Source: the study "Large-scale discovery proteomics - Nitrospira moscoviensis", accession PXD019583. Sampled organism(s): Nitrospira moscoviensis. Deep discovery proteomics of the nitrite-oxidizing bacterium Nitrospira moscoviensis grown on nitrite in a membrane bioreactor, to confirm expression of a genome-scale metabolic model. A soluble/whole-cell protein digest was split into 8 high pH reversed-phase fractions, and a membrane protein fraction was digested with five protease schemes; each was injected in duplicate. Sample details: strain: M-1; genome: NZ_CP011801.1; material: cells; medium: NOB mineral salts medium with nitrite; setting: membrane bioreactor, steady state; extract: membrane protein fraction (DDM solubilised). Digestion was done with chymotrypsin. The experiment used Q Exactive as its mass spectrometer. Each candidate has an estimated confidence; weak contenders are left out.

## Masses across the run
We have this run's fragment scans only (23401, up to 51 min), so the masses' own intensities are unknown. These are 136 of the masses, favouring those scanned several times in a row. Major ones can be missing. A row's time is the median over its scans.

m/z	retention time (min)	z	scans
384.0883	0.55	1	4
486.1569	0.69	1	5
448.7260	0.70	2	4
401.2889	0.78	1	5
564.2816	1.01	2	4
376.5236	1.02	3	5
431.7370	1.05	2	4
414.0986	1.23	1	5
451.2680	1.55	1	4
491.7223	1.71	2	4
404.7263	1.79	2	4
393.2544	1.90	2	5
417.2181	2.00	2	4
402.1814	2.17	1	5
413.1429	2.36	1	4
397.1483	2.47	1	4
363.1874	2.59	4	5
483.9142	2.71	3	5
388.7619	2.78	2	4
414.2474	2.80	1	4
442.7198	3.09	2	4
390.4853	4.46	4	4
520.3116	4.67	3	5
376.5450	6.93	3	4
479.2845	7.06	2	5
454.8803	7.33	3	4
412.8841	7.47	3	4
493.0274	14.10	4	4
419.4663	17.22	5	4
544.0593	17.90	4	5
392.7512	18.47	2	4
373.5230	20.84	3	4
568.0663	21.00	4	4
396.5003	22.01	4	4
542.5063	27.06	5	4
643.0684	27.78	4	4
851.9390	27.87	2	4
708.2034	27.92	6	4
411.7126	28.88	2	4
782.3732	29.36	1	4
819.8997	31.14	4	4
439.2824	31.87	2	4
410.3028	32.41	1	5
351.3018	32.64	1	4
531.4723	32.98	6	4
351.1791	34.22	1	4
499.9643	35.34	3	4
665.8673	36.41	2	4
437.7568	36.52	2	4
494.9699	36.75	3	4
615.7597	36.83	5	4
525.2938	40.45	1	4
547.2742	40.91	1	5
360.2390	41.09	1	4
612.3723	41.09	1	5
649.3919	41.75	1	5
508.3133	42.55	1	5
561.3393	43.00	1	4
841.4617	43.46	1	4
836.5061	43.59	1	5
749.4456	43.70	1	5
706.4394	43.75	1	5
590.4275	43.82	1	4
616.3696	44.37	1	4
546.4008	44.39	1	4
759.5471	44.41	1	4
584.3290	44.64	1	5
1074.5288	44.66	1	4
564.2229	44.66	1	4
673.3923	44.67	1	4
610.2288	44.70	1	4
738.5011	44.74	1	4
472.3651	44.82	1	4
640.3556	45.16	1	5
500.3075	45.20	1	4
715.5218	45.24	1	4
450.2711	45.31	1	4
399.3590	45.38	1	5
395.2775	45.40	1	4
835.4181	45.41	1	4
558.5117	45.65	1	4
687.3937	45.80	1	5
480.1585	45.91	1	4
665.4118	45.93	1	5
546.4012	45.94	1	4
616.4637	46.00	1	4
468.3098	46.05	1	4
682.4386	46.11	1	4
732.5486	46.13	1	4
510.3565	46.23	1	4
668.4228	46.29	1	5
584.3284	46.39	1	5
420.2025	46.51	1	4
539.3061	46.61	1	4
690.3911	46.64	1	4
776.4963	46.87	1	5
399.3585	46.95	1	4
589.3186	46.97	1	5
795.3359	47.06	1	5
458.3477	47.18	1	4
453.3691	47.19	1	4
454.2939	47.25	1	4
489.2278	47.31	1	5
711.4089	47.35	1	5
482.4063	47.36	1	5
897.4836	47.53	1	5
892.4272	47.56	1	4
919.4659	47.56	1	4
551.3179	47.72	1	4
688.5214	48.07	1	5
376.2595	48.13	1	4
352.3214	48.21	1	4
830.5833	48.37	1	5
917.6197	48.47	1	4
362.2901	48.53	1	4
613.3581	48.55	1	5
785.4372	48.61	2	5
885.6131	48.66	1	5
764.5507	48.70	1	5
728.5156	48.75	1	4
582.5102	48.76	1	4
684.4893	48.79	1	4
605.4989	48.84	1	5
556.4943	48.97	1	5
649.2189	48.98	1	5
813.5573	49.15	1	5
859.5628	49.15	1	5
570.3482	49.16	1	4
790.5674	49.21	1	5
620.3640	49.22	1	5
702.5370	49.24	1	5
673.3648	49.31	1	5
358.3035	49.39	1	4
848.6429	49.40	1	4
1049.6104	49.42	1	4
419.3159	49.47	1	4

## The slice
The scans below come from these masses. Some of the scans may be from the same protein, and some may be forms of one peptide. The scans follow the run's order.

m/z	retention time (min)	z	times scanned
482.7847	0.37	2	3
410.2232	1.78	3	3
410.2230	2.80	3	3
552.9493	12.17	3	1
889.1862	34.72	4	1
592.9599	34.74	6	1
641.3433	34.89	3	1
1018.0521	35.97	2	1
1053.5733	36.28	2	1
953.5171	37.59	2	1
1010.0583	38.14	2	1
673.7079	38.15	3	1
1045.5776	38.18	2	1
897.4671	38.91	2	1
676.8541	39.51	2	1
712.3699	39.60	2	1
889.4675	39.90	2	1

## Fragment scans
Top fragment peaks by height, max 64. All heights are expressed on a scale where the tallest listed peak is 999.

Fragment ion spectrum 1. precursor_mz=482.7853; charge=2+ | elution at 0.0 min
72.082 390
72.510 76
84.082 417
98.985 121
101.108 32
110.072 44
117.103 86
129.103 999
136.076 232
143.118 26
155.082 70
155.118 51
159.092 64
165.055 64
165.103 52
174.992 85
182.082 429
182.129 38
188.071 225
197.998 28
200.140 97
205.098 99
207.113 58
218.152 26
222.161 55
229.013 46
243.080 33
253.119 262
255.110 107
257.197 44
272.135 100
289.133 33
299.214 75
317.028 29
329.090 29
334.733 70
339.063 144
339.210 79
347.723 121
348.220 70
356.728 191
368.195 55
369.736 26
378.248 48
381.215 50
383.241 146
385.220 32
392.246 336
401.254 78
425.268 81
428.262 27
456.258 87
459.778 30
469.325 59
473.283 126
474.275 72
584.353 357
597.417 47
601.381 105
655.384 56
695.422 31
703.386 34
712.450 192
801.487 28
Peak assignments: y1 +Y = 182.082, y2 +A = 253.119, y3 +K = 381.215, y7²⁺ = 425.268, b2 +DR = 272.135, b3 +I = 385.220, b4 +A = 456.258, b5 +K = 584.353, b6 +K = 712.450, b6²⁺ = 356.728, b7²⁺ +A = 392.246, b2-NH3 = 255.110, b3-NH3 = 368.195, b6-NH3 = 695.422, b6-H2O²⁺ = 347.723, b7-H2O²⁺ = 383.241, a4 = 428.262, p-NH3²⁺ = 474.275, int RIAK = 469.325, immonium K-NH3 = 84.082, immonium K = 101.108, immonium Y = 136.076
Candidate sequences:
#1 DRIAKKAY [98%]
Source protein: DUF2934 domain-containing protein (NITMOv2_3827, A0A0K2GGZ9)

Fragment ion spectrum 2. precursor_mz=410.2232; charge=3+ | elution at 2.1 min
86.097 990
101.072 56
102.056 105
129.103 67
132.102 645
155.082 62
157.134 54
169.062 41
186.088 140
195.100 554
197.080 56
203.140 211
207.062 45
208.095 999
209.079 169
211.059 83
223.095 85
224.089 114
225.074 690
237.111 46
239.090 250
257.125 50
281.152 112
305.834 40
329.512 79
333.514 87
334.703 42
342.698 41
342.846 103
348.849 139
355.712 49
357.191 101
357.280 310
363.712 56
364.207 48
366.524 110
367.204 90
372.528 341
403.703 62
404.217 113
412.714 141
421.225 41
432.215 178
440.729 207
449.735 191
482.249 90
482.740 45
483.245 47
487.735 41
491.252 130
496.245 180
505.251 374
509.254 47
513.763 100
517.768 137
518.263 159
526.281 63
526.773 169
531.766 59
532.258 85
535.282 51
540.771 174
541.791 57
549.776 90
Peak assignments: y1 +L = 132.102, y2 +A = 203.140, b3 +EAR = 357.191, b6²⁺ +GRR = 363.712, b7²⁺ +D = 421.225, b8²⁺ +G = 449.735, b9²⁺ +Q = 513.763, y10-NH3²⁺ = 541.791, b7-NH3²⁺ = 412.714, b8-H2O²⁺ = 440.729, b9-NH3²⁺ = 505.251, b10-NH3²⁺ = 540.771, a1 = 102.056, p-H2O³⁺ = 404.217, int GQA = 257.125, immonium L/I = 86.097, immonium Q = 101.072
Candidate sequences:
#1 EARGRRDGQAL [90%]
Source protein: DUF2934 domain-containing protein (NITMOv2_3827, A0A0K2GGZ9)

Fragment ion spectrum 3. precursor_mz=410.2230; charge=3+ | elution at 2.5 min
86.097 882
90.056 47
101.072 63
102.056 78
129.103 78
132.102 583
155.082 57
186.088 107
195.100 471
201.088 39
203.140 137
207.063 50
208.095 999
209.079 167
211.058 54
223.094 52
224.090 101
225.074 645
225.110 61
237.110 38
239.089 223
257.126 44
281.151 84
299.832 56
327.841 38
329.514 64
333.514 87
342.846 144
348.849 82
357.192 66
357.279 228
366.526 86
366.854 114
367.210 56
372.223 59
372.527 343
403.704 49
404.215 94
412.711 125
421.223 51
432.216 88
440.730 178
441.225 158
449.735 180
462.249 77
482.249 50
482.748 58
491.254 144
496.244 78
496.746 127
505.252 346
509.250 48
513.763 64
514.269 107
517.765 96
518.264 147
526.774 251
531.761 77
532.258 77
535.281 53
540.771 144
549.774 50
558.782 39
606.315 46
The same precursor as scan 2 and at about the same time. Shared peaks include scan 2's b3, b7²⁺, b8²⁺, b9²⁺, y1 and y2.
Peak assignments: y1 +L = 132.102, y2 +A = 203.140, y10³⁺ = 367.210, b2 +EA = 201.088, b3 +R = 357.192, b7²⁺ = 421.223, b8²⁺ +G = 449.735, b9²⁺ +Q = 513.763, b7-NH3²⁺ = 412.711, b8-H2O²⁺ = 440.730, b8-NH3²⁺ = 441.225, b9-NH3²⁺ = 505.252, b10-NH3²⁺ = 540.771, a1 = 102.056, p-H2O³⁺ = 404.215, int GQA = 257.126, immonium L/I = 86.097, immonium Q = 101.072
Candidate sequences:
#1 EARGRRDGQAL [85%]
#2 something else [15%]
Source protein: DUF2934 domain-containing protein (NITMOv2_3827, A0A0K2GGZ9)

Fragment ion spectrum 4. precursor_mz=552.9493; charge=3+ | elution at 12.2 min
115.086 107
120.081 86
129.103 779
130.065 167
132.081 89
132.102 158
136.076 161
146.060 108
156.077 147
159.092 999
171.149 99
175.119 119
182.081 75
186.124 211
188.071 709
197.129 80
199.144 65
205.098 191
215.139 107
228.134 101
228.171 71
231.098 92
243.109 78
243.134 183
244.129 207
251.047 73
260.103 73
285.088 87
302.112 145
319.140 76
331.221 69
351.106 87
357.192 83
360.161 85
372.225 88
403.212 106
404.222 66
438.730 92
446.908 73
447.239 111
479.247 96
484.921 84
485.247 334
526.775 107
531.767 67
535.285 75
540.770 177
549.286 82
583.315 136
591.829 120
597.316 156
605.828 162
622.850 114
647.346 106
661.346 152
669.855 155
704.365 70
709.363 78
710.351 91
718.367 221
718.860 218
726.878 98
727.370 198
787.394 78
Peak assignments: y1 +W = 205.098, y2 +N = 319.140, b3 +EAR = 357.192, b10²⁺ = 549.286, b11²⁺ +L = 605.828, b12²⁺ +Q = 669.855, b13²⁺ +N = 726.878, y2-NH3 = 302.112, b10-NH3²⁺ = 540.770, b11-NH3²⁺ = 597.316, b12-NH3²⁺ = 661.346, b13-NH3²⁺ = 718.367, immonium W = 159.092
Candidate sequences:
#1 EARGRRDGQALQNW [90%]
Source protein: DUF2934 domain-containing protein (NITMOv2_3827, A0A0K2GGZ9)

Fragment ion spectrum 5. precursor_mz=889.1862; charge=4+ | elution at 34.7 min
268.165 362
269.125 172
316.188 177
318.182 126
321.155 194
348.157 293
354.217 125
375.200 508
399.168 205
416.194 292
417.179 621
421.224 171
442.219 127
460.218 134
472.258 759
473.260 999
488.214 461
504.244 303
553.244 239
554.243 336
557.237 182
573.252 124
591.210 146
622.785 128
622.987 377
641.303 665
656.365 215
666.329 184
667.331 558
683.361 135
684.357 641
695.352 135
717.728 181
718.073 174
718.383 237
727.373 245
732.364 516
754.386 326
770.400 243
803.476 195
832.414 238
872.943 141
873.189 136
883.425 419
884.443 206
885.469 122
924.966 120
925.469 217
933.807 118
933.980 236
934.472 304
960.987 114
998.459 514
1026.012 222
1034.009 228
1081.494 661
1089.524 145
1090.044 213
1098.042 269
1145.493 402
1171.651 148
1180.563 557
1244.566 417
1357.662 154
Peak assignments: y3 +ARE = 375.200, y4 +E = 504.244, y5 +H = 641.303, y5²⁺ = 321.155, y6 +I = 754.386, y7 +E = 883.425, y7²⁺ = 442.219, y8 +D = 998.459, y9 +M[Oxidation] = 1145.493, y9²⁺ = 573.252, y10 +V = 1244.566, y10²⁺ = 622.785, b7²⁺ = 421.224, b16²⁺ = 933.980, b16³⁺ = 622.987, b18²⁺ +AE = 1034.009, b19²⁺ +Q = 1098.042, b19³⁺ = 732.364, y9-CH4SO = 1081.494, y10-CH4SO = 1180.563, b16-H2O²⁺ = 924.966, b17-NH3²⁺ = 960.987, b19-NH3²⁺ = 1089.524, b16-H2O²⁺ iso1 = 925.469
Candidate sequences:
#1 EARGRRDGQALQNWLDAEQIVM[Oxidation]DEIHEARE picked at isotope +2 [90%]
Source protein: DUF2934 domain-containing protein (NITMOv2_3827, A0A0K2GGZ9)

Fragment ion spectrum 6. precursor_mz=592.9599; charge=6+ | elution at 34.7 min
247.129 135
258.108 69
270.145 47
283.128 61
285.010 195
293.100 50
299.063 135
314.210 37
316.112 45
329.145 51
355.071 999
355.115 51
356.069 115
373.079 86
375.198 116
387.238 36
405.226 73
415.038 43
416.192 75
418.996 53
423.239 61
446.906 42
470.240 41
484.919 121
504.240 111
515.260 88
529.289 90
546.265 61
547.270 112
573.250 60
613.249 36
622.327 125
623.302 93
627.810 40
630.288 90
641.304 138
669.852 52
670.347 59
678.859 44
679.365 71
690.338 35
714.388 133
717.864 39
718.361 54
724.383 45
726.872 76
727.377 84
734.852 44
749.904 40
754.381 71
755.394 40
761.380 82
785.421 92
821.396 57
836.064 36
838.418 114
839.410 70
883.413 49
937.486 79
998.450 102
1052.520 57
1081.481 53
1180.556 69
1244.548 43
Peak assignments: y3 +ARE = 375.198, y4 +E = 504.240, y5 +H = 641.304, y6 +I = 754.381, y7 +E = 883.413, y8 +D = 998.450, y9²⁺ +M[Oxidation] = 573.250, y10 +V = 1244.548, b12²⁺ = 669.852, b12³⁺ = 446.906, b13²⁺ +N = 726.872, b13³⁺ = 484.919, y9-CH4SO = 1081.481, y10-CH4SO = 1180.556, y12-NH3²⁺ = 734.852, b13-H2O²⁺ = 717.864, b13-NH3²⁺ = 718.361, int DAE = 316.112, int AEQ = 329.145, b13²⁺ iso1 = 727.377
Candidate sequences:
#1 EARGRRDGQALQNWLDAEQIVM[Oxidation]DEIHEARE picked at isotope +1 [90%]
Source protein: DUF2934 domain-containing protein (NITMOv2_3827, A0A0K2GGZ9)

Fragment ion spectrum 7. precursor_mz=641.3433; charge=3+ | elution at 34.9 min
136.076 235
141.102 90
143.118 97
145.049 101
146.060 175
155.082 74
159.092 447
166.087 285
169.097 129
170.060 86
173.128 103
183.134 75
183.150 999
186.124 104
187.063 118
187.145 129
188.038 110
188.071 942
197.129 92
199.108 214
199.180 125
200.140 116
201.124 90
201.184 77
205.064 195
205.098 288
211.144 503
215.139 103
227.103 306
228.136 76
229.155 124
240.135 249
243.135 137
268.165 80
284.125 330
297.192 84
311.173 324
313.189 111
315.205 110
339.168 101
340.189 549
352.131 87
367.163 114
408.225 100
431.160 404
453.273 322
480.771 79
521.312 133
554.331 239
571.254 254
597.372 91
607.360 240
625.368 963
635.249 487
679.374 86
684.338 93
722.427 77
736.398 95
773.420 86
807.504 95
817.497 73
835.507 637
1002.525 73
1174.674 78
Peak assignments: y1 +W = 205.098, y2 +M[Oxidation] = 352.131, y5 +PEG = 635.249, b3 +KSV = 315.205, b6 +PAA = 554.331, b7 +A = 625.368, b7²⁺ = 313.189, b8 +P = 722.427, b9 +I = 835.507, b12 +PIE = 1174.674, y5-CH4SO = 571.254, y6-CH4SO = 684.338, b2-NH3 = 199.108, b3-H2O = 297.192, b7-H2O = 607.360, b9-H2O = 817.497, a7 = 597.372, int PAA = 240.135, int VPA = 268.165, int PEG = 284.125, int PAAA = 311.173, int PIE = 340.189, int PAAAP = 408.225, int PEGM[Oxidation] = 431.160, int IPIE = 453.273, int PAAAPI = 521.312, immonium W = 159.092
Candidate sequences:
#1 KSVPAAAPIPIELPEGM[Oxidation]W [99%]
Source protein: DUF2934 domain-containing protein (NITMOv2_3827, A0A0K2GGZ9)

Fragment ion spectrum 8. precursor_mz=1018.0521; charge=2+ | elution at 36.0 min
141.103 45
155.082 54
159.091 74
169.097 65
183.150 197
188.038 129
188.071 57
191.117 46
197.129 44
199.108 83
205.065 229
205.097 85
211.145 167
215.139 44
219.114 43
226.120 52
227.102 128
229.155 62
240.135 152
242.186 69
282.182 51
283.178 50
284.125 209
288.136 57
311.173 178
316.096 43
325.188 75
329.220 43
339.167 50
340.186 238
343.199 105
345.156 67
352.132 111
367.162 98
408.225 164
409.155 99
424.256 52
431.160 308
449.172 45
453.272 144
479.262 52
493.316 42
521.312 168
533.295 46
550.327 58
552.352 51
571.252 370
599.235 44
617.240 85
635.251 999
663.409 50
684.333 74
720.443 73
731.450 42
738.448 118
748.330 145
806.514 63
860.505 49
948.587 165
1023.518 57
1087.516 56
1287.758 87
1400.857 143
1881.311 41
Against scan 7, the neutral mass is about 113.08 Da heavier. The peaks in common include scan 7's y1, y2 and y5. Moved by the same mass: that scan's b7 to 738.448 (b8 here), b9 to 948.587 (b10 here), b12 to 1287.758 (b13 here).
Peak assignments: y1 +W = 205.097, y2 +M[Oxidation] = 352.132, y3 +G = 409.155, y5 +PE = 635.251, y6 +L = 748.330, y9 +PIE = 1087.516, b2 +LK = 242.186, b3 +S = 329.220, b8 = 738.448, b10 +PI = 948.587, b13 +PIE = 1287.758, b14 +L = 1400.857, y2-CH4SO = 288.136, y3-CH4SO = 345.156, y5-CH4SO = 571.252, y5-H2O = 617.240, y6-CH4SO = 684.333, y9-CH4SO = 1023.518, b8-H2O = 720.443, int PAA = 240.135, int API = 282.182, int PEG = 284.125, int PAAA = 311.173, int PIE = 340.186, int PAAAP = 408.225, int PEGM[Oxidation] = 431.160, int IPIE = 453.272, int PAAAPI = 521.312, int PIPIE = 550.327, int PIPIEL = 663.409, immonium W = 159.091
Candidate sequences:
#1 LKSVPAAAPIPIELPEGM[Oxidation]W [99%]
Source protein: DUF2934 domain-containing protein (NITMOv2_3827, A0A0K2GGZ9)

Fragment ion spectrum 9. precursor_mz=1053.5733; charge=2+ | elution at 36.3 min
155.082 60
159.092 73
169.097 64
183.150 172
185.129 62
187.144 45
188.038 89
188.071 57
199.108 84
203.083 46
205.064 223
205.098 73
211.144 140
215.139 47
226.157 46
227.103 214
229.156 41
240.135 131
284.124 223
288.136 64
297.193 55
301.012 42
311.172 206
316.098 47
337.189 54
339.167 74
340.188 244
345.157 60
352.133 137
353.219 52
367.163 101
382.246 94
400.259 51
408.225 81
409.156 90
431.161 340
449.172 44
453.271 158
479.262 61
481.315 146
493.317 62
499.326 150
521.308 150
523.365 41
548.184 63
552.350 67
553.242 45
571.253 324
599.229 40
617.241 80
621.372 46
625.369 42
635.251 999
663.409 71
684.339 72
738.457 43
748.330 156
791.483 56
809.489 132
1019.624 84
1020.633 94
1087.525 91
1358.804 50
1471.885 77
Against scan 8, the neutral mass is about 71.04 Da heavier. The peaks in common include that scan's y1, y2, y3, y5, y6 and y9. Moved by the same mass: that scan's b3 to 400.259 (b4 here), b8 to 809.489 (b9 here), b10 to 1019.624 (b11 here), b13 to 1358.804 (b14 here), b14 to 1471.885 (b15 here).
Peak assignments: y1 +W = 205.098, y2 +M[Oxidation] = 352.133, y3 +G = 409.156, y5 +PE = 635.251, y6 +L = 748.330, y9 +PIE = 1087.525, b2 +AL = 185.129, b4 +KS = 400.259, b5 +V = 499.326, b8 +PAA = 738.457, b9 +A = 809.489, b11 +PI = 1019.624, b14 +PIE = 1358.804, b15 +L = 1471.885, y2-CH4SO = 288.136, y3-CH4SO = 345.157, y5-CH4SO = 571.253, y5-H2O = 617.241, y6-CH4SO = 684.339, b4-H2O = 382.246, b5-H2O = 481.315, b9-H2O = 791.483, int PAA = 240.135, int PEG = 284.124, int PAAA = 311.172, int PIE = 340.188, int AAPI = 353.219, int PAAAP = 408.225, int PEGM[Oxidation] = 431.161, int IPIE = 453.271, int PAAAPI = 521.308, int PIPIEL = 663.409, immonium W = 159.092, b11 iso1 = 1020.633
Candidate sequences:
#1 ALKSVPAAAPIPIELPEGM[Oxidation]W [99%]
Source protein: DUF2934 domain-containing protein (NITMOv2_3827, A0A0K2GGZ9)

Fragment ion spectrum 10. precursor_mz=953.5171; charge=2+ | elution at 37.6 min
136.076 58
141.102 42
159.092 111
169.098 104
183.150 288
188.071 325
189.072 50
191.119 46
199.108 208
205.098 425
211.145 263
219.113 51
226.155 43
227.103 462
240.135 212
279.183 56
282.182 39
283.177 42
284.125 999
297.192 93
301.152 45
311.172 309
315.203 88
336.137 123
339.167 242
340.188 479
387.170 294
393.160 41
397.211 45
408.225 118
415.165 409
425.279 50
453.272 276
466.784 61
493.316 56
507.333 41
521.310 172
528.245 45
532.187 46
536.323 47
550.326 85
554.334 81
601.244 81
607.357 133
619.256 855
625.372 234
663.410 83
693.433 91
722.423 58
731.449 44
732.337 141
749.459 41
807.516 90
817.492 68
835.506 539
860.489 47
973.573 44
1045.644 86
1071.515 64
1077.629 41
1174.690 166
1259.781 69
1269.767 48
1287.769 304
Compared with scan 7, this peptide measures about 15.99 Da lighter. Shared peaks include scan 7's b3, b6, b7, b8, b9, b12 and y1. Shifted by that mass: that scan's y2 to 336.137, y5 to 619.256.
Peak assignments: y1 +W = 205.098, y2 +M = 336.137, y3 +G = 393.160, y5 +PE = 619.256, y6 +L = 732.337, y9 +PIE = 1071.515, b3 +KSV = 315.203, b6 +PAA = 554.334, b7 +A = 625.372, b8 +P = 722.423, b9 +I = 835.506, b10²⁺ +P = 466.784, b11 +I = 1045.644, b12 +E = 1174.690, b13 +L = 1287.769, y5-H2O = 601.244, b2-NH3 = 199.108, b3-H2O = 297.192, b6-H2O = 536.323, b7-H2O = 607.357, b9-H2O = 817.492, b13-H2O = 1269.767, a9 = 807.516, a13 = 1259.781, int PAA = 240.135, int API = 282.182, int PEG = 284.125, int PAAA = 311.172, int PIE = 340.188, int LPEG = 397.211, int PAAAP = 408.225, int PEGM = 415.165, int IPIE = 453.272, int PAAAPI = 521.310, int PIPIE = 550.326, int PIPIEL = 663.410, immonium W = 159.092
Candidate sequences:
#1 KSVPAAAPIPIELPEGMW [99%]
Source protein: DUF2934 domain-containing protein (NITMOv2_3827, A0A0K2GGZ9)

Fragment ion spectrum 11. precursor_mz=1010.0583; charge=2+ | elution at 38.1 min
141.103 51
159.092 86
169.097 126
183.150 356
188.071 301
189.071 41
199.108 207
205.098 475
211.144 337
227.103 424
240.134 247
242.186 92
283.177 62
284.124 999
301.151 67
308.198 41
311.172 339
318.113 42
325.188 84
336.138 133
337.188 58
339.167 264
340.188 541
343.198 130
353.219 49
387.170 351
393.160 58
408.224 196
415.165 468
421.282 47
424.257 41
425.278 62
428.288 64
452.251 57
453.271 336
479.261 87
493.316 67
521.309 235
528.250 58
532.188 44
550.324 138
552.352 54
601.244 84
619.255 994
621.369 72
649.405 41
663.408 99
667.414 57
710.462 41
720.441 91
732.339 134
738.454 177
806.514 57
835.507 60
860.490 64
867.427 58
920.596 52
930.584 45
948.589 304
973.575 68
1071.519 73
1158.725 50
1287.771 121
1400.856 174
Against scan 8, the neutral mass is about 15.99 Da lighter. The peaks in common include that scan's b2, b8, b10, b13, b14 and y1. Moved by the same mass: that scan's y2 to 336.138, y3 to 393.160, y5 to 619.255, y6 to 732.339, y9 to 1071.519.
Peak assignments: y1 +W = 205.098, y2 +M = 336.138, y3 +G = 393.160, y5 +PE = 619.255, y6 +L = 732.339, y9 +PIE = 1071.519, b2 +LK = 242.186, b4 +SV = 428.288, b7 +PAA = 667.414, b8 +A = 738.454, b9 +P = 835.507, b10 +I = 948.589, b12 +PI = 1158.725, b13 +E = 1287.771, b14 +L = 1400.856, y5-H2O = 601.244, b7-H2O = 649.405, b8-H2O = 720.441, b10-H2O = 930.584, a8 = 710.462, a10 = 920.596, int PAA = 240.134, int PEG = 284.124, int PIP = 308.198, int PAAA = 311.172, int EGM = 318.113, int PIE = 340.188, int AAPI = 353.219, int PAAAP = 408.224, int PEGM = 415.165, int PIPI = 421.282, int IPIE = 453.271, int PAAAPI = 521.309, int PIPIE = 550.324, int PIPIEL = 663.408, immonium W = 159.092
Candidate sequences:
#1 LKSVPAAAPIPIELPEGMW [99%]
Source protein: DUF2934 domain-containing protein (NITMOv2_3827, A0A0K2GGZ9)

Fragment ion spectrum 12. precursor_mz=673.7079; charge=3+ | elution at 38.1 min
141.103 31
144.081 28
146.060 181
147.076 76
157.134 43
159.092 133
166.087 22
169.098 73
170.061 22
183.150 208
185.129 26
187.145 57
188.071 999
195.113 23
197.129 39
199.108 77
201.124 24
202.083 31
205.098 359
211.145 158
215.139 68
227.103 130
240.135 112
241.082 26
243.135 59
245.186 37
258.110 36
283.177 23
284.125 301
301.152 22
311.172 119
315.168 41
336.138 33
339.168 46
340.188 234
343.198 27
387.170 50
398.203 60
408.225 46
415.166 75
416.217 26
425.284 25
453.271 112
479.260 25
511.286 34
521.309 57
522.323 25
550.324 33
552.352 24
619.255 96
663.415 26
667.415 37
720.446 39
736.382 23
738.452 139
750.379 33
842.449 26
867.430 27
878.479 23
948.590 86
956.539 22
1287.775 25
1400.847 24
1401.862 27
Same neutral mass as scan 11, at another charge and at about the same time. Shared peaks include that scan's b7, b8, b10, b13, b14, y1, y2 and y5.
Peak assignments: y1 +W = 205.098, y2 +M = 336.138, y5 +PEG = 619.255, b7 = 667.415, b8 +A = 738.452, b10 +PI = 948.590, b13 +PIE = 1287.775, b14 +L = 1400.847, b8-H2O = 720.446, immonium W = 159.092, b14 iso1 = 1401.862
Candidate sequences:
#1 LKSVPAAAPIPIELPEGMW [90%]
Source protein: DUF2934 domain-containing protein (NITMOv2_3827, A0A0K2GGZ9)

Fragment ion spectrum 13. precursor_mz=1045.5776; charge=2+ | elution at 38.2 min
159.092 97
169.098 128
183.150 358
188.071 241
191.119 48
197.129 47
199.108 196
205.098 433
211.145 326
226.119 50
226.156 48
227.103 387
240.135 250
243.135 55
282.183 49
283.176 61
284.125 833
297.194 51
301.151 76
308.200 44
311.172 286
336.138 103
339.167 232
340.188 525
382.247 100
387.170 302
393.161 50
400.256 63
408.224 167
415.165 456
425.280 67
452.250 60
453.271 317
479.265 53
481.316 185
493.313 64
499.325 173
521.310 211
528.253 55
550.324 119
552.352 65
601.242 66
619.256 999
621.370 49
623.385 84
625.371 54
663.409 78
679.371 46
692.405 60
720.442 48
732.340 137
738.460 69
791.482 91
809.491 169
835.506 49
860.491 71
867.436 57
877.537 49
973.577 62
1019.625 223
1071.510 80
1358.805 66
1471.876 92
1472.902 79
Relative to scan 9, the neutral mass is about 15.99 Da lighter. The peaks in common include scan 9's b4, b5, b8, b9, b11, b14 and y1. Shifted by that mass: scan 9's y2 to 336.138, y3 to 393.161, y5 to 619.256, y6 to 732.340, y9 to 1071.510.
Peak assignments: y1 +W = 205.098, y2 +M = 336.138, y3 +G = 393.161, y5 +PE = 619.256, y6 +L = 732.340, y9 +PIE = 1071.510, b4 = 400.256, b5 +V = 499.325, b8 +PAA = 738.460, b9 +A = 809.491, b11 +PI = 1019.625, b14 +PIE = 1358.805, y5-H2O = 601.242, b4-H2O = 382.247, b5-H2O = 481.316, b8-H2O = 720.442, b9-H2O = 791.482, int PAA = 240.135, int API = 282.183, int PEG = 284.125, int PIP = 308.200, int PAAA = 311.172, int PIE = 340.188, int PAAAP = 408.224, int PEGM = 415.165, int IPIE = 453.271, int PAAAPI = 521.310, int PIPIE = 550.324, int PIPIEL = 663.409, int PIELPE = 679.371, immonium W = 159.092
Candidate sequences:
#1 ALKSVPAAAPIPIELPEGMW [99%]
Source protein: DUF2934 domain-containing protein (NITMOv2_3827, A0A0K2GGZ9)

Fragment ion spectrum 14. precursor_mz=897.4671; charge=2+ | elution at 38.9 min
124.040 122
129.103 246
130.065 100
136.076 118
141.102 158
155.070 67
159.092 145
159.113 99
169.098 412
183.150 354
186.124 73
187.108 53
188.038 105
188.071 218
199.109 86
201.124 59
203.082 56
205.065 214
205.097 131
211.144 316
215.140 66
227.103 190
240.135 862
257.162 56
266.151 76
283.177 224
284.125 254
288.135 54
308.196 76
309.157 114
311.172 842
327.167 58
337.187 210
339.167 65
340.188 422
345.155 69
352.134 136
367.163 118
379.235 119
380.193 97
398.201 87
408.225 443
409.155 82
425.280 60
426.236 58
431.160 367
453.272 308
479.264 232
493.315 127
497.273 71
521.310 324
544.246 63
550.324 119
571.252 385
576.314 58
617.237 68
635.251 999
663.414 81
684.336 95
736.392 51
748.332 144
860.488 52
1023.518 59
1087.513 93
Relative to scan 7, the neutral mass is about 128.09 Da lighter. The peaks in common include scan 7's y1, y2 and y5. Shifted by that mass: that scan's b6 to 426.236 (b5 here), b7 to 497.273 (b6 here).
Peak assignments: y1 +W = 205.097, y2 +M[Oxidation] = 352.134, y3 +G = 409.155, y5 +PE = 635.251, y6 +L = 748.332, y9 +PIE = 1087.513, b2 +SV = 187.108, b5 +PAA = 426.236, b6 +A = 497.273, y2-CH4SO = 288.135, y3-CH4SO = 345.155, y5-CH4SO = 571.252, y5-H2O = 617.237, y6-CH4SO = 684.336, y9-CH4SO = 1023.518, b2-H2O = 169.098, b3-H2O = 266.151, b4-H2O = 337.187, b5-H2O = 408.225, b6-H2O = 479.264, b7-H2O = 576.314, a2 = 159.113, int PAA = 240.135, int PEG = 284.125, int PIP = 308.196, int PAAA = 311.172, int PIE = 340.188, int APIP = 379.235, int PEGM[Oxidation] = 431.160, int IPIE = 453.272, int PAAAPI = 521.310, int PIPIE = 550.324, int PIPIEL = 663.414, immonium W = 159.092
Candidate sequences:
#1 SVPAAAPIPIELPEGM[Oxidation]W [99%]
Source protein: DUF2934 domain-containing protein (NITMOv2_3827, A0A0K2GGZ9)

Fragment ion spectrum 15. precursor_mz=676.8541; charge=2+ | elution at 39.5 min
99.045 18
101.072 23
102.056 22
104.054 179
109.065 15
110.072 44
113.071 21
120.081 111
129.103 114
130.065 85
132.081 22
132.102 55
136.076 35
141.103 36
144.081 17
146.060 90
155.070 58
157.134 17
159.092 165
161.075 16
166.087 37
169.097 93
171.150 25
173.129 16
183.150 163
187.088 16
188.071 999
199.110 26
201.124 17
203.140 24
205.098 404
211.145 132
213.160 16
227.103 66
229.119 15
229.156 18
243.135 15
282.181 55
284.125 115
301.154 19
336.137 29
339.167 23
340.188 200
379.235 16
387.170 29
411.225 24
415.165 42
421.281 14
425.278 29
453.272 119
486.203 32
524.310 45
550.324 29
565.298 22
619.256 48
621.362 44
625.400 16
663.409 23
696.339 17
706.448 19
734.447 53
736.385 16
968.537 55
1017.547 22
Against scan 10, this peptide measures about 553.33 Da lighter. Recurring here: scan 10's y1, y2 and y5. Moved by the same mass: that scan's b8 to 169.097 (b2 here), b9 to 282.181 (b3 here), b12 to 621.362 (b6 here), b13 to 734.447 (b7 here).
Peak assignments: y1 +W = 205.098, y2 +M = 336.137, y5 +PEG = 619.256, b2 +AP = 169.097, b3 +I = 282.181, b4 +P = 379.235, b6 +IE = 621.362, b7 +L = 734.447, y1-H2O = 187.088, a2 = 141.103, a7 = 706.448, int PEG = 284.125, int PIE = 340.188, int PEGM = 415.165, int PIPI = 421.281, int IPIE = 453.272, int PIPIE = 550.324, int PIPIEL = 663.409, immonium E = 102.056, immonium M = 104.054, immonium W = 159.092
Candidate sequences:
#1 APIPIELPEGMW [99%]
Source protein: DUF2934 domain-containing protein (NITMOv2_3827, A0A0K2GGZ9)

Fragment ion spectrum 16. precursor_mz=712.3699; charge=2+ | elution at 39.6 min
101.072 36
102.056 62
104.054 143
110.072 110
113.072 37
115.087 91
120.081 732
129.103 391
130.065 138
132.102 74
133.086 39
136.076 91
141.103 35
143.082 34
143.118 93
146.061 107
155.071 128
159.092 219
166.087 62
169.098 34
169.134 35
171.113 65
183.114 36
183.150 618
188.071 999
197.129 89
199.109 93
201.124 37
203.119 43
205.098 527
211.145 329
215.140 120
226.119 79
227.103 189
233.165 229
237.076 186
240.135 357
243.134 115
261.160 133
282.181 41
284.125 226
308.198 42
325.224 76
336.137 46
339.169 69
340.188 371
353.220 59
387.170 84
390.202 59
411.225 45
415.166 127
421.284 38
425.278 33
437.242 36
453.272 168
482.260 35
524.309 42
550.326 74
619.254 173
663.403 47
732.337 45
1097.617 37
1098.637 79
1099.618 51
Against scan 15, the neutral mass is about 71.03 Da heavier. The peaks in common include that scan's y1, y2 and y5. Shifted by that mass: that scan's b2 to 240.135 (b3 here), b3 to 353.220 (b4 here).
Peak assignments: y1 +W = 205.098, y2 +M = 336.137, y5 +PEG = 619.254, y6 +L = 732.337, b2 +AA = 143.082, b3 +P = 240.135, b4 +I = 353.220, a2 = 115.087, a4 = 325.224, immonium E = 102.056, immonium M = 104.054, immonium W = 159.092
Candidate sequences:
#1 AAPIPIELPEGMW [99%]
Source protein: DUF2934 domain-containing protein (NITMOv2_3827, A0A0K2GGZ9)

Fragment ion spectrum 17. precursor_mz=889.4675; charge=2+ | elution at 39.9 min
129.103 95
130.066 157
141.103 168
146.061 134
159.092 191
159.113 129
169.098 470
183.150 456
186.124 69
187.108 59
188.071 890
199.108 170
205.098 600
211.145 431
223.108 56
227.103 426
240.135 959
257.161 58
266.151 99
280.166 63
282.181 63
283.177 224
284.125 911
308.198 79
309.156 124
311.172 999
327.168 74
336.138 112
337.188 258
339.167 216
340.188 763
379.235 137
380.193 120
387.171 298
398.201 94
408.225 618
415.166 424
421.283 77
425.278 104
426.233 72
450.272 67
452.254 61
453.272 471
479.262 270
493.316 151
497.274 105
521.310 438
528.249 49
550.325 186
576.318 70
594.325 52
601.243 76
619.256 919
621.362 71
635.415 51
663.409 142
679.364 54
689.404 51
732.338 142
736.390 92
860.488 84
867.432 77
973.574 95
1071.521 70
Relative to scan 14, the neutral mass is about 16.00 Da lighter. The peaks in common include scan 14's b2, b5, b6 and y1. Shifted by that mass: scan 14's y2 to 336.138, y5 to 619.256, y6 to 732.338, y9 to 1071.521.
Peak assignments: y1 +W = 205.098, y2 +M = 336.138, y5 +PEG = 619.256, y6 +L = 732.338, y9 +PIE = 1071.521, b2 +SV = 187.108, b5 +PAA = 426.233, b6 +A = 497.274, b7 +P = 594.325, y5-H2O = 601.243, b2-H2O = 169.098, b3-H2O = 266.151, b4-H2O = 337.188, b5-H2O = 408.225, b6-H2O = 479.262, b7-H2O = 576.318, b8-H2O = 689.404, a2 = 159.113, int PAA = 240.135, int API = 282.181, int PEG = 284.125, int PIP = 308.198, int PAAA = 311.172, int PIE = 340.188, int APIP = 379.235, int PEGM = 415.166, int PIPI = 421.283, int IPIE = 453.272, int PAAAPI = 521.310, int PIPIE = 550.325, int PIPIEL = 663.409, int PIELPE = 679.364, immonium W = 159.092
Candidate sequences:
#1 SVPAAAPIPIELPEGMW [99%]
Source protein: DUF2934 domain-containing protein (NITMOv2_3827, A0A0K2GGZ9)

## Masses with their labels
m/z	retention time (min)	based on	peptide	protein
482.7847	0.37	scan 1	DRIAKKAY	DUF2934 domain-containing protein (A0A0K2GGZ9)
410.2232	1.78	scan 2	EARGRRDGQAL	DUF2934 domain-containing protein (A0A0K2GGZ9)
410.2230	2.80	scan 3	EARGRRDGQAL	DUF2934 domain-containing protein (A0A0K2GGZ9)
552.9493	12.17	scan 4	EARGRRDGQALQNW	DUF2934 domain-containing protein (A0A0K2GGZ9)
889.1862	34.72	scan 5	EARGRRDGQALQNWLDAEQIVM[Oxidation]DEIHEARE picked at isotope +2	DUF2934 domain-containing protein (A0A0K2GGZ9)
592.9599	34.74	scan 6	EARGRRDGQALQNWLDAEQIVM[Oxidation]DEIHEARE picked at isotope +1	DUF2934 domain-containing protein (A0A0K2GGZ9)
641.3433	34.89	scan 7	KSVPAAAPIPIELPEGM[Oxidation]W	DUF2934 domain-containing protein (A0A0K2GGZ9)
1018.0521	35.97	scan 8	LKSVPAAAPIPIELPEGM[Oxidation]W	DUF2934 domain-containing protein (A0A0K2GGZ9)
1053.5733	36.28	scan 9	ALKSVPAAAPIPIELPEGM[Oxidation]W	DUF2934 domain-containing protein (A0A0K2GGZ9)
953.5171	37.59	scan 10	KSVPAAAPIPIELPEGMW	DUF2934 domain-containing protein (A0A0K2GGZ9)
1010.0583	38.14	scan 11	LKSVPAAAPIPIELPEGMW	DUF2934 domain-containing protein (A0A0K2GGZ9)
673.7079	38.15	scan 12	LKSVPAAAPIPIELPEGMW	DUF2934 domain-containing protein (A0A0K2GGZ9)
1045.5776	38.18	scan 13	ALKSVPAAAPIPIELPEGMW	DUF2934 domain-containing protein (A0A0K2GGZ9)
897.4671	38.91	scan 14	SVPAAAPIPIELPEGM[Oxidation]W	DUF2934 domain-containing protein (A0A0K2GGZ9)
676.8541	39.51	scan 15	APIPIELPEGMW	DUF2934 domain-containing protein (A0A0K2GGZ9)
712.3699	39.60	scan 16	AAPIPIELPEGMW	DUF2934 domain-containing protein (A0A0K2GGZ9)
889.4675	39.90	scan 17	SVPAAAPIPIELPEGMW	DUF2934 domain-containing protein (A0A0K2GGZ9)

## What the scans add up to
- Scans 1, 2, 3, 4, 5, 6, 7, 8, 9, 10, 11, 12, 13, 14, 15, 16 and 17: 10 peptides of DUF2934 domain-containing protein (NITMOv2_3827, A0A0K2GGZ9). These scans cover residues 10-37 and 41-70 of its 70 residues.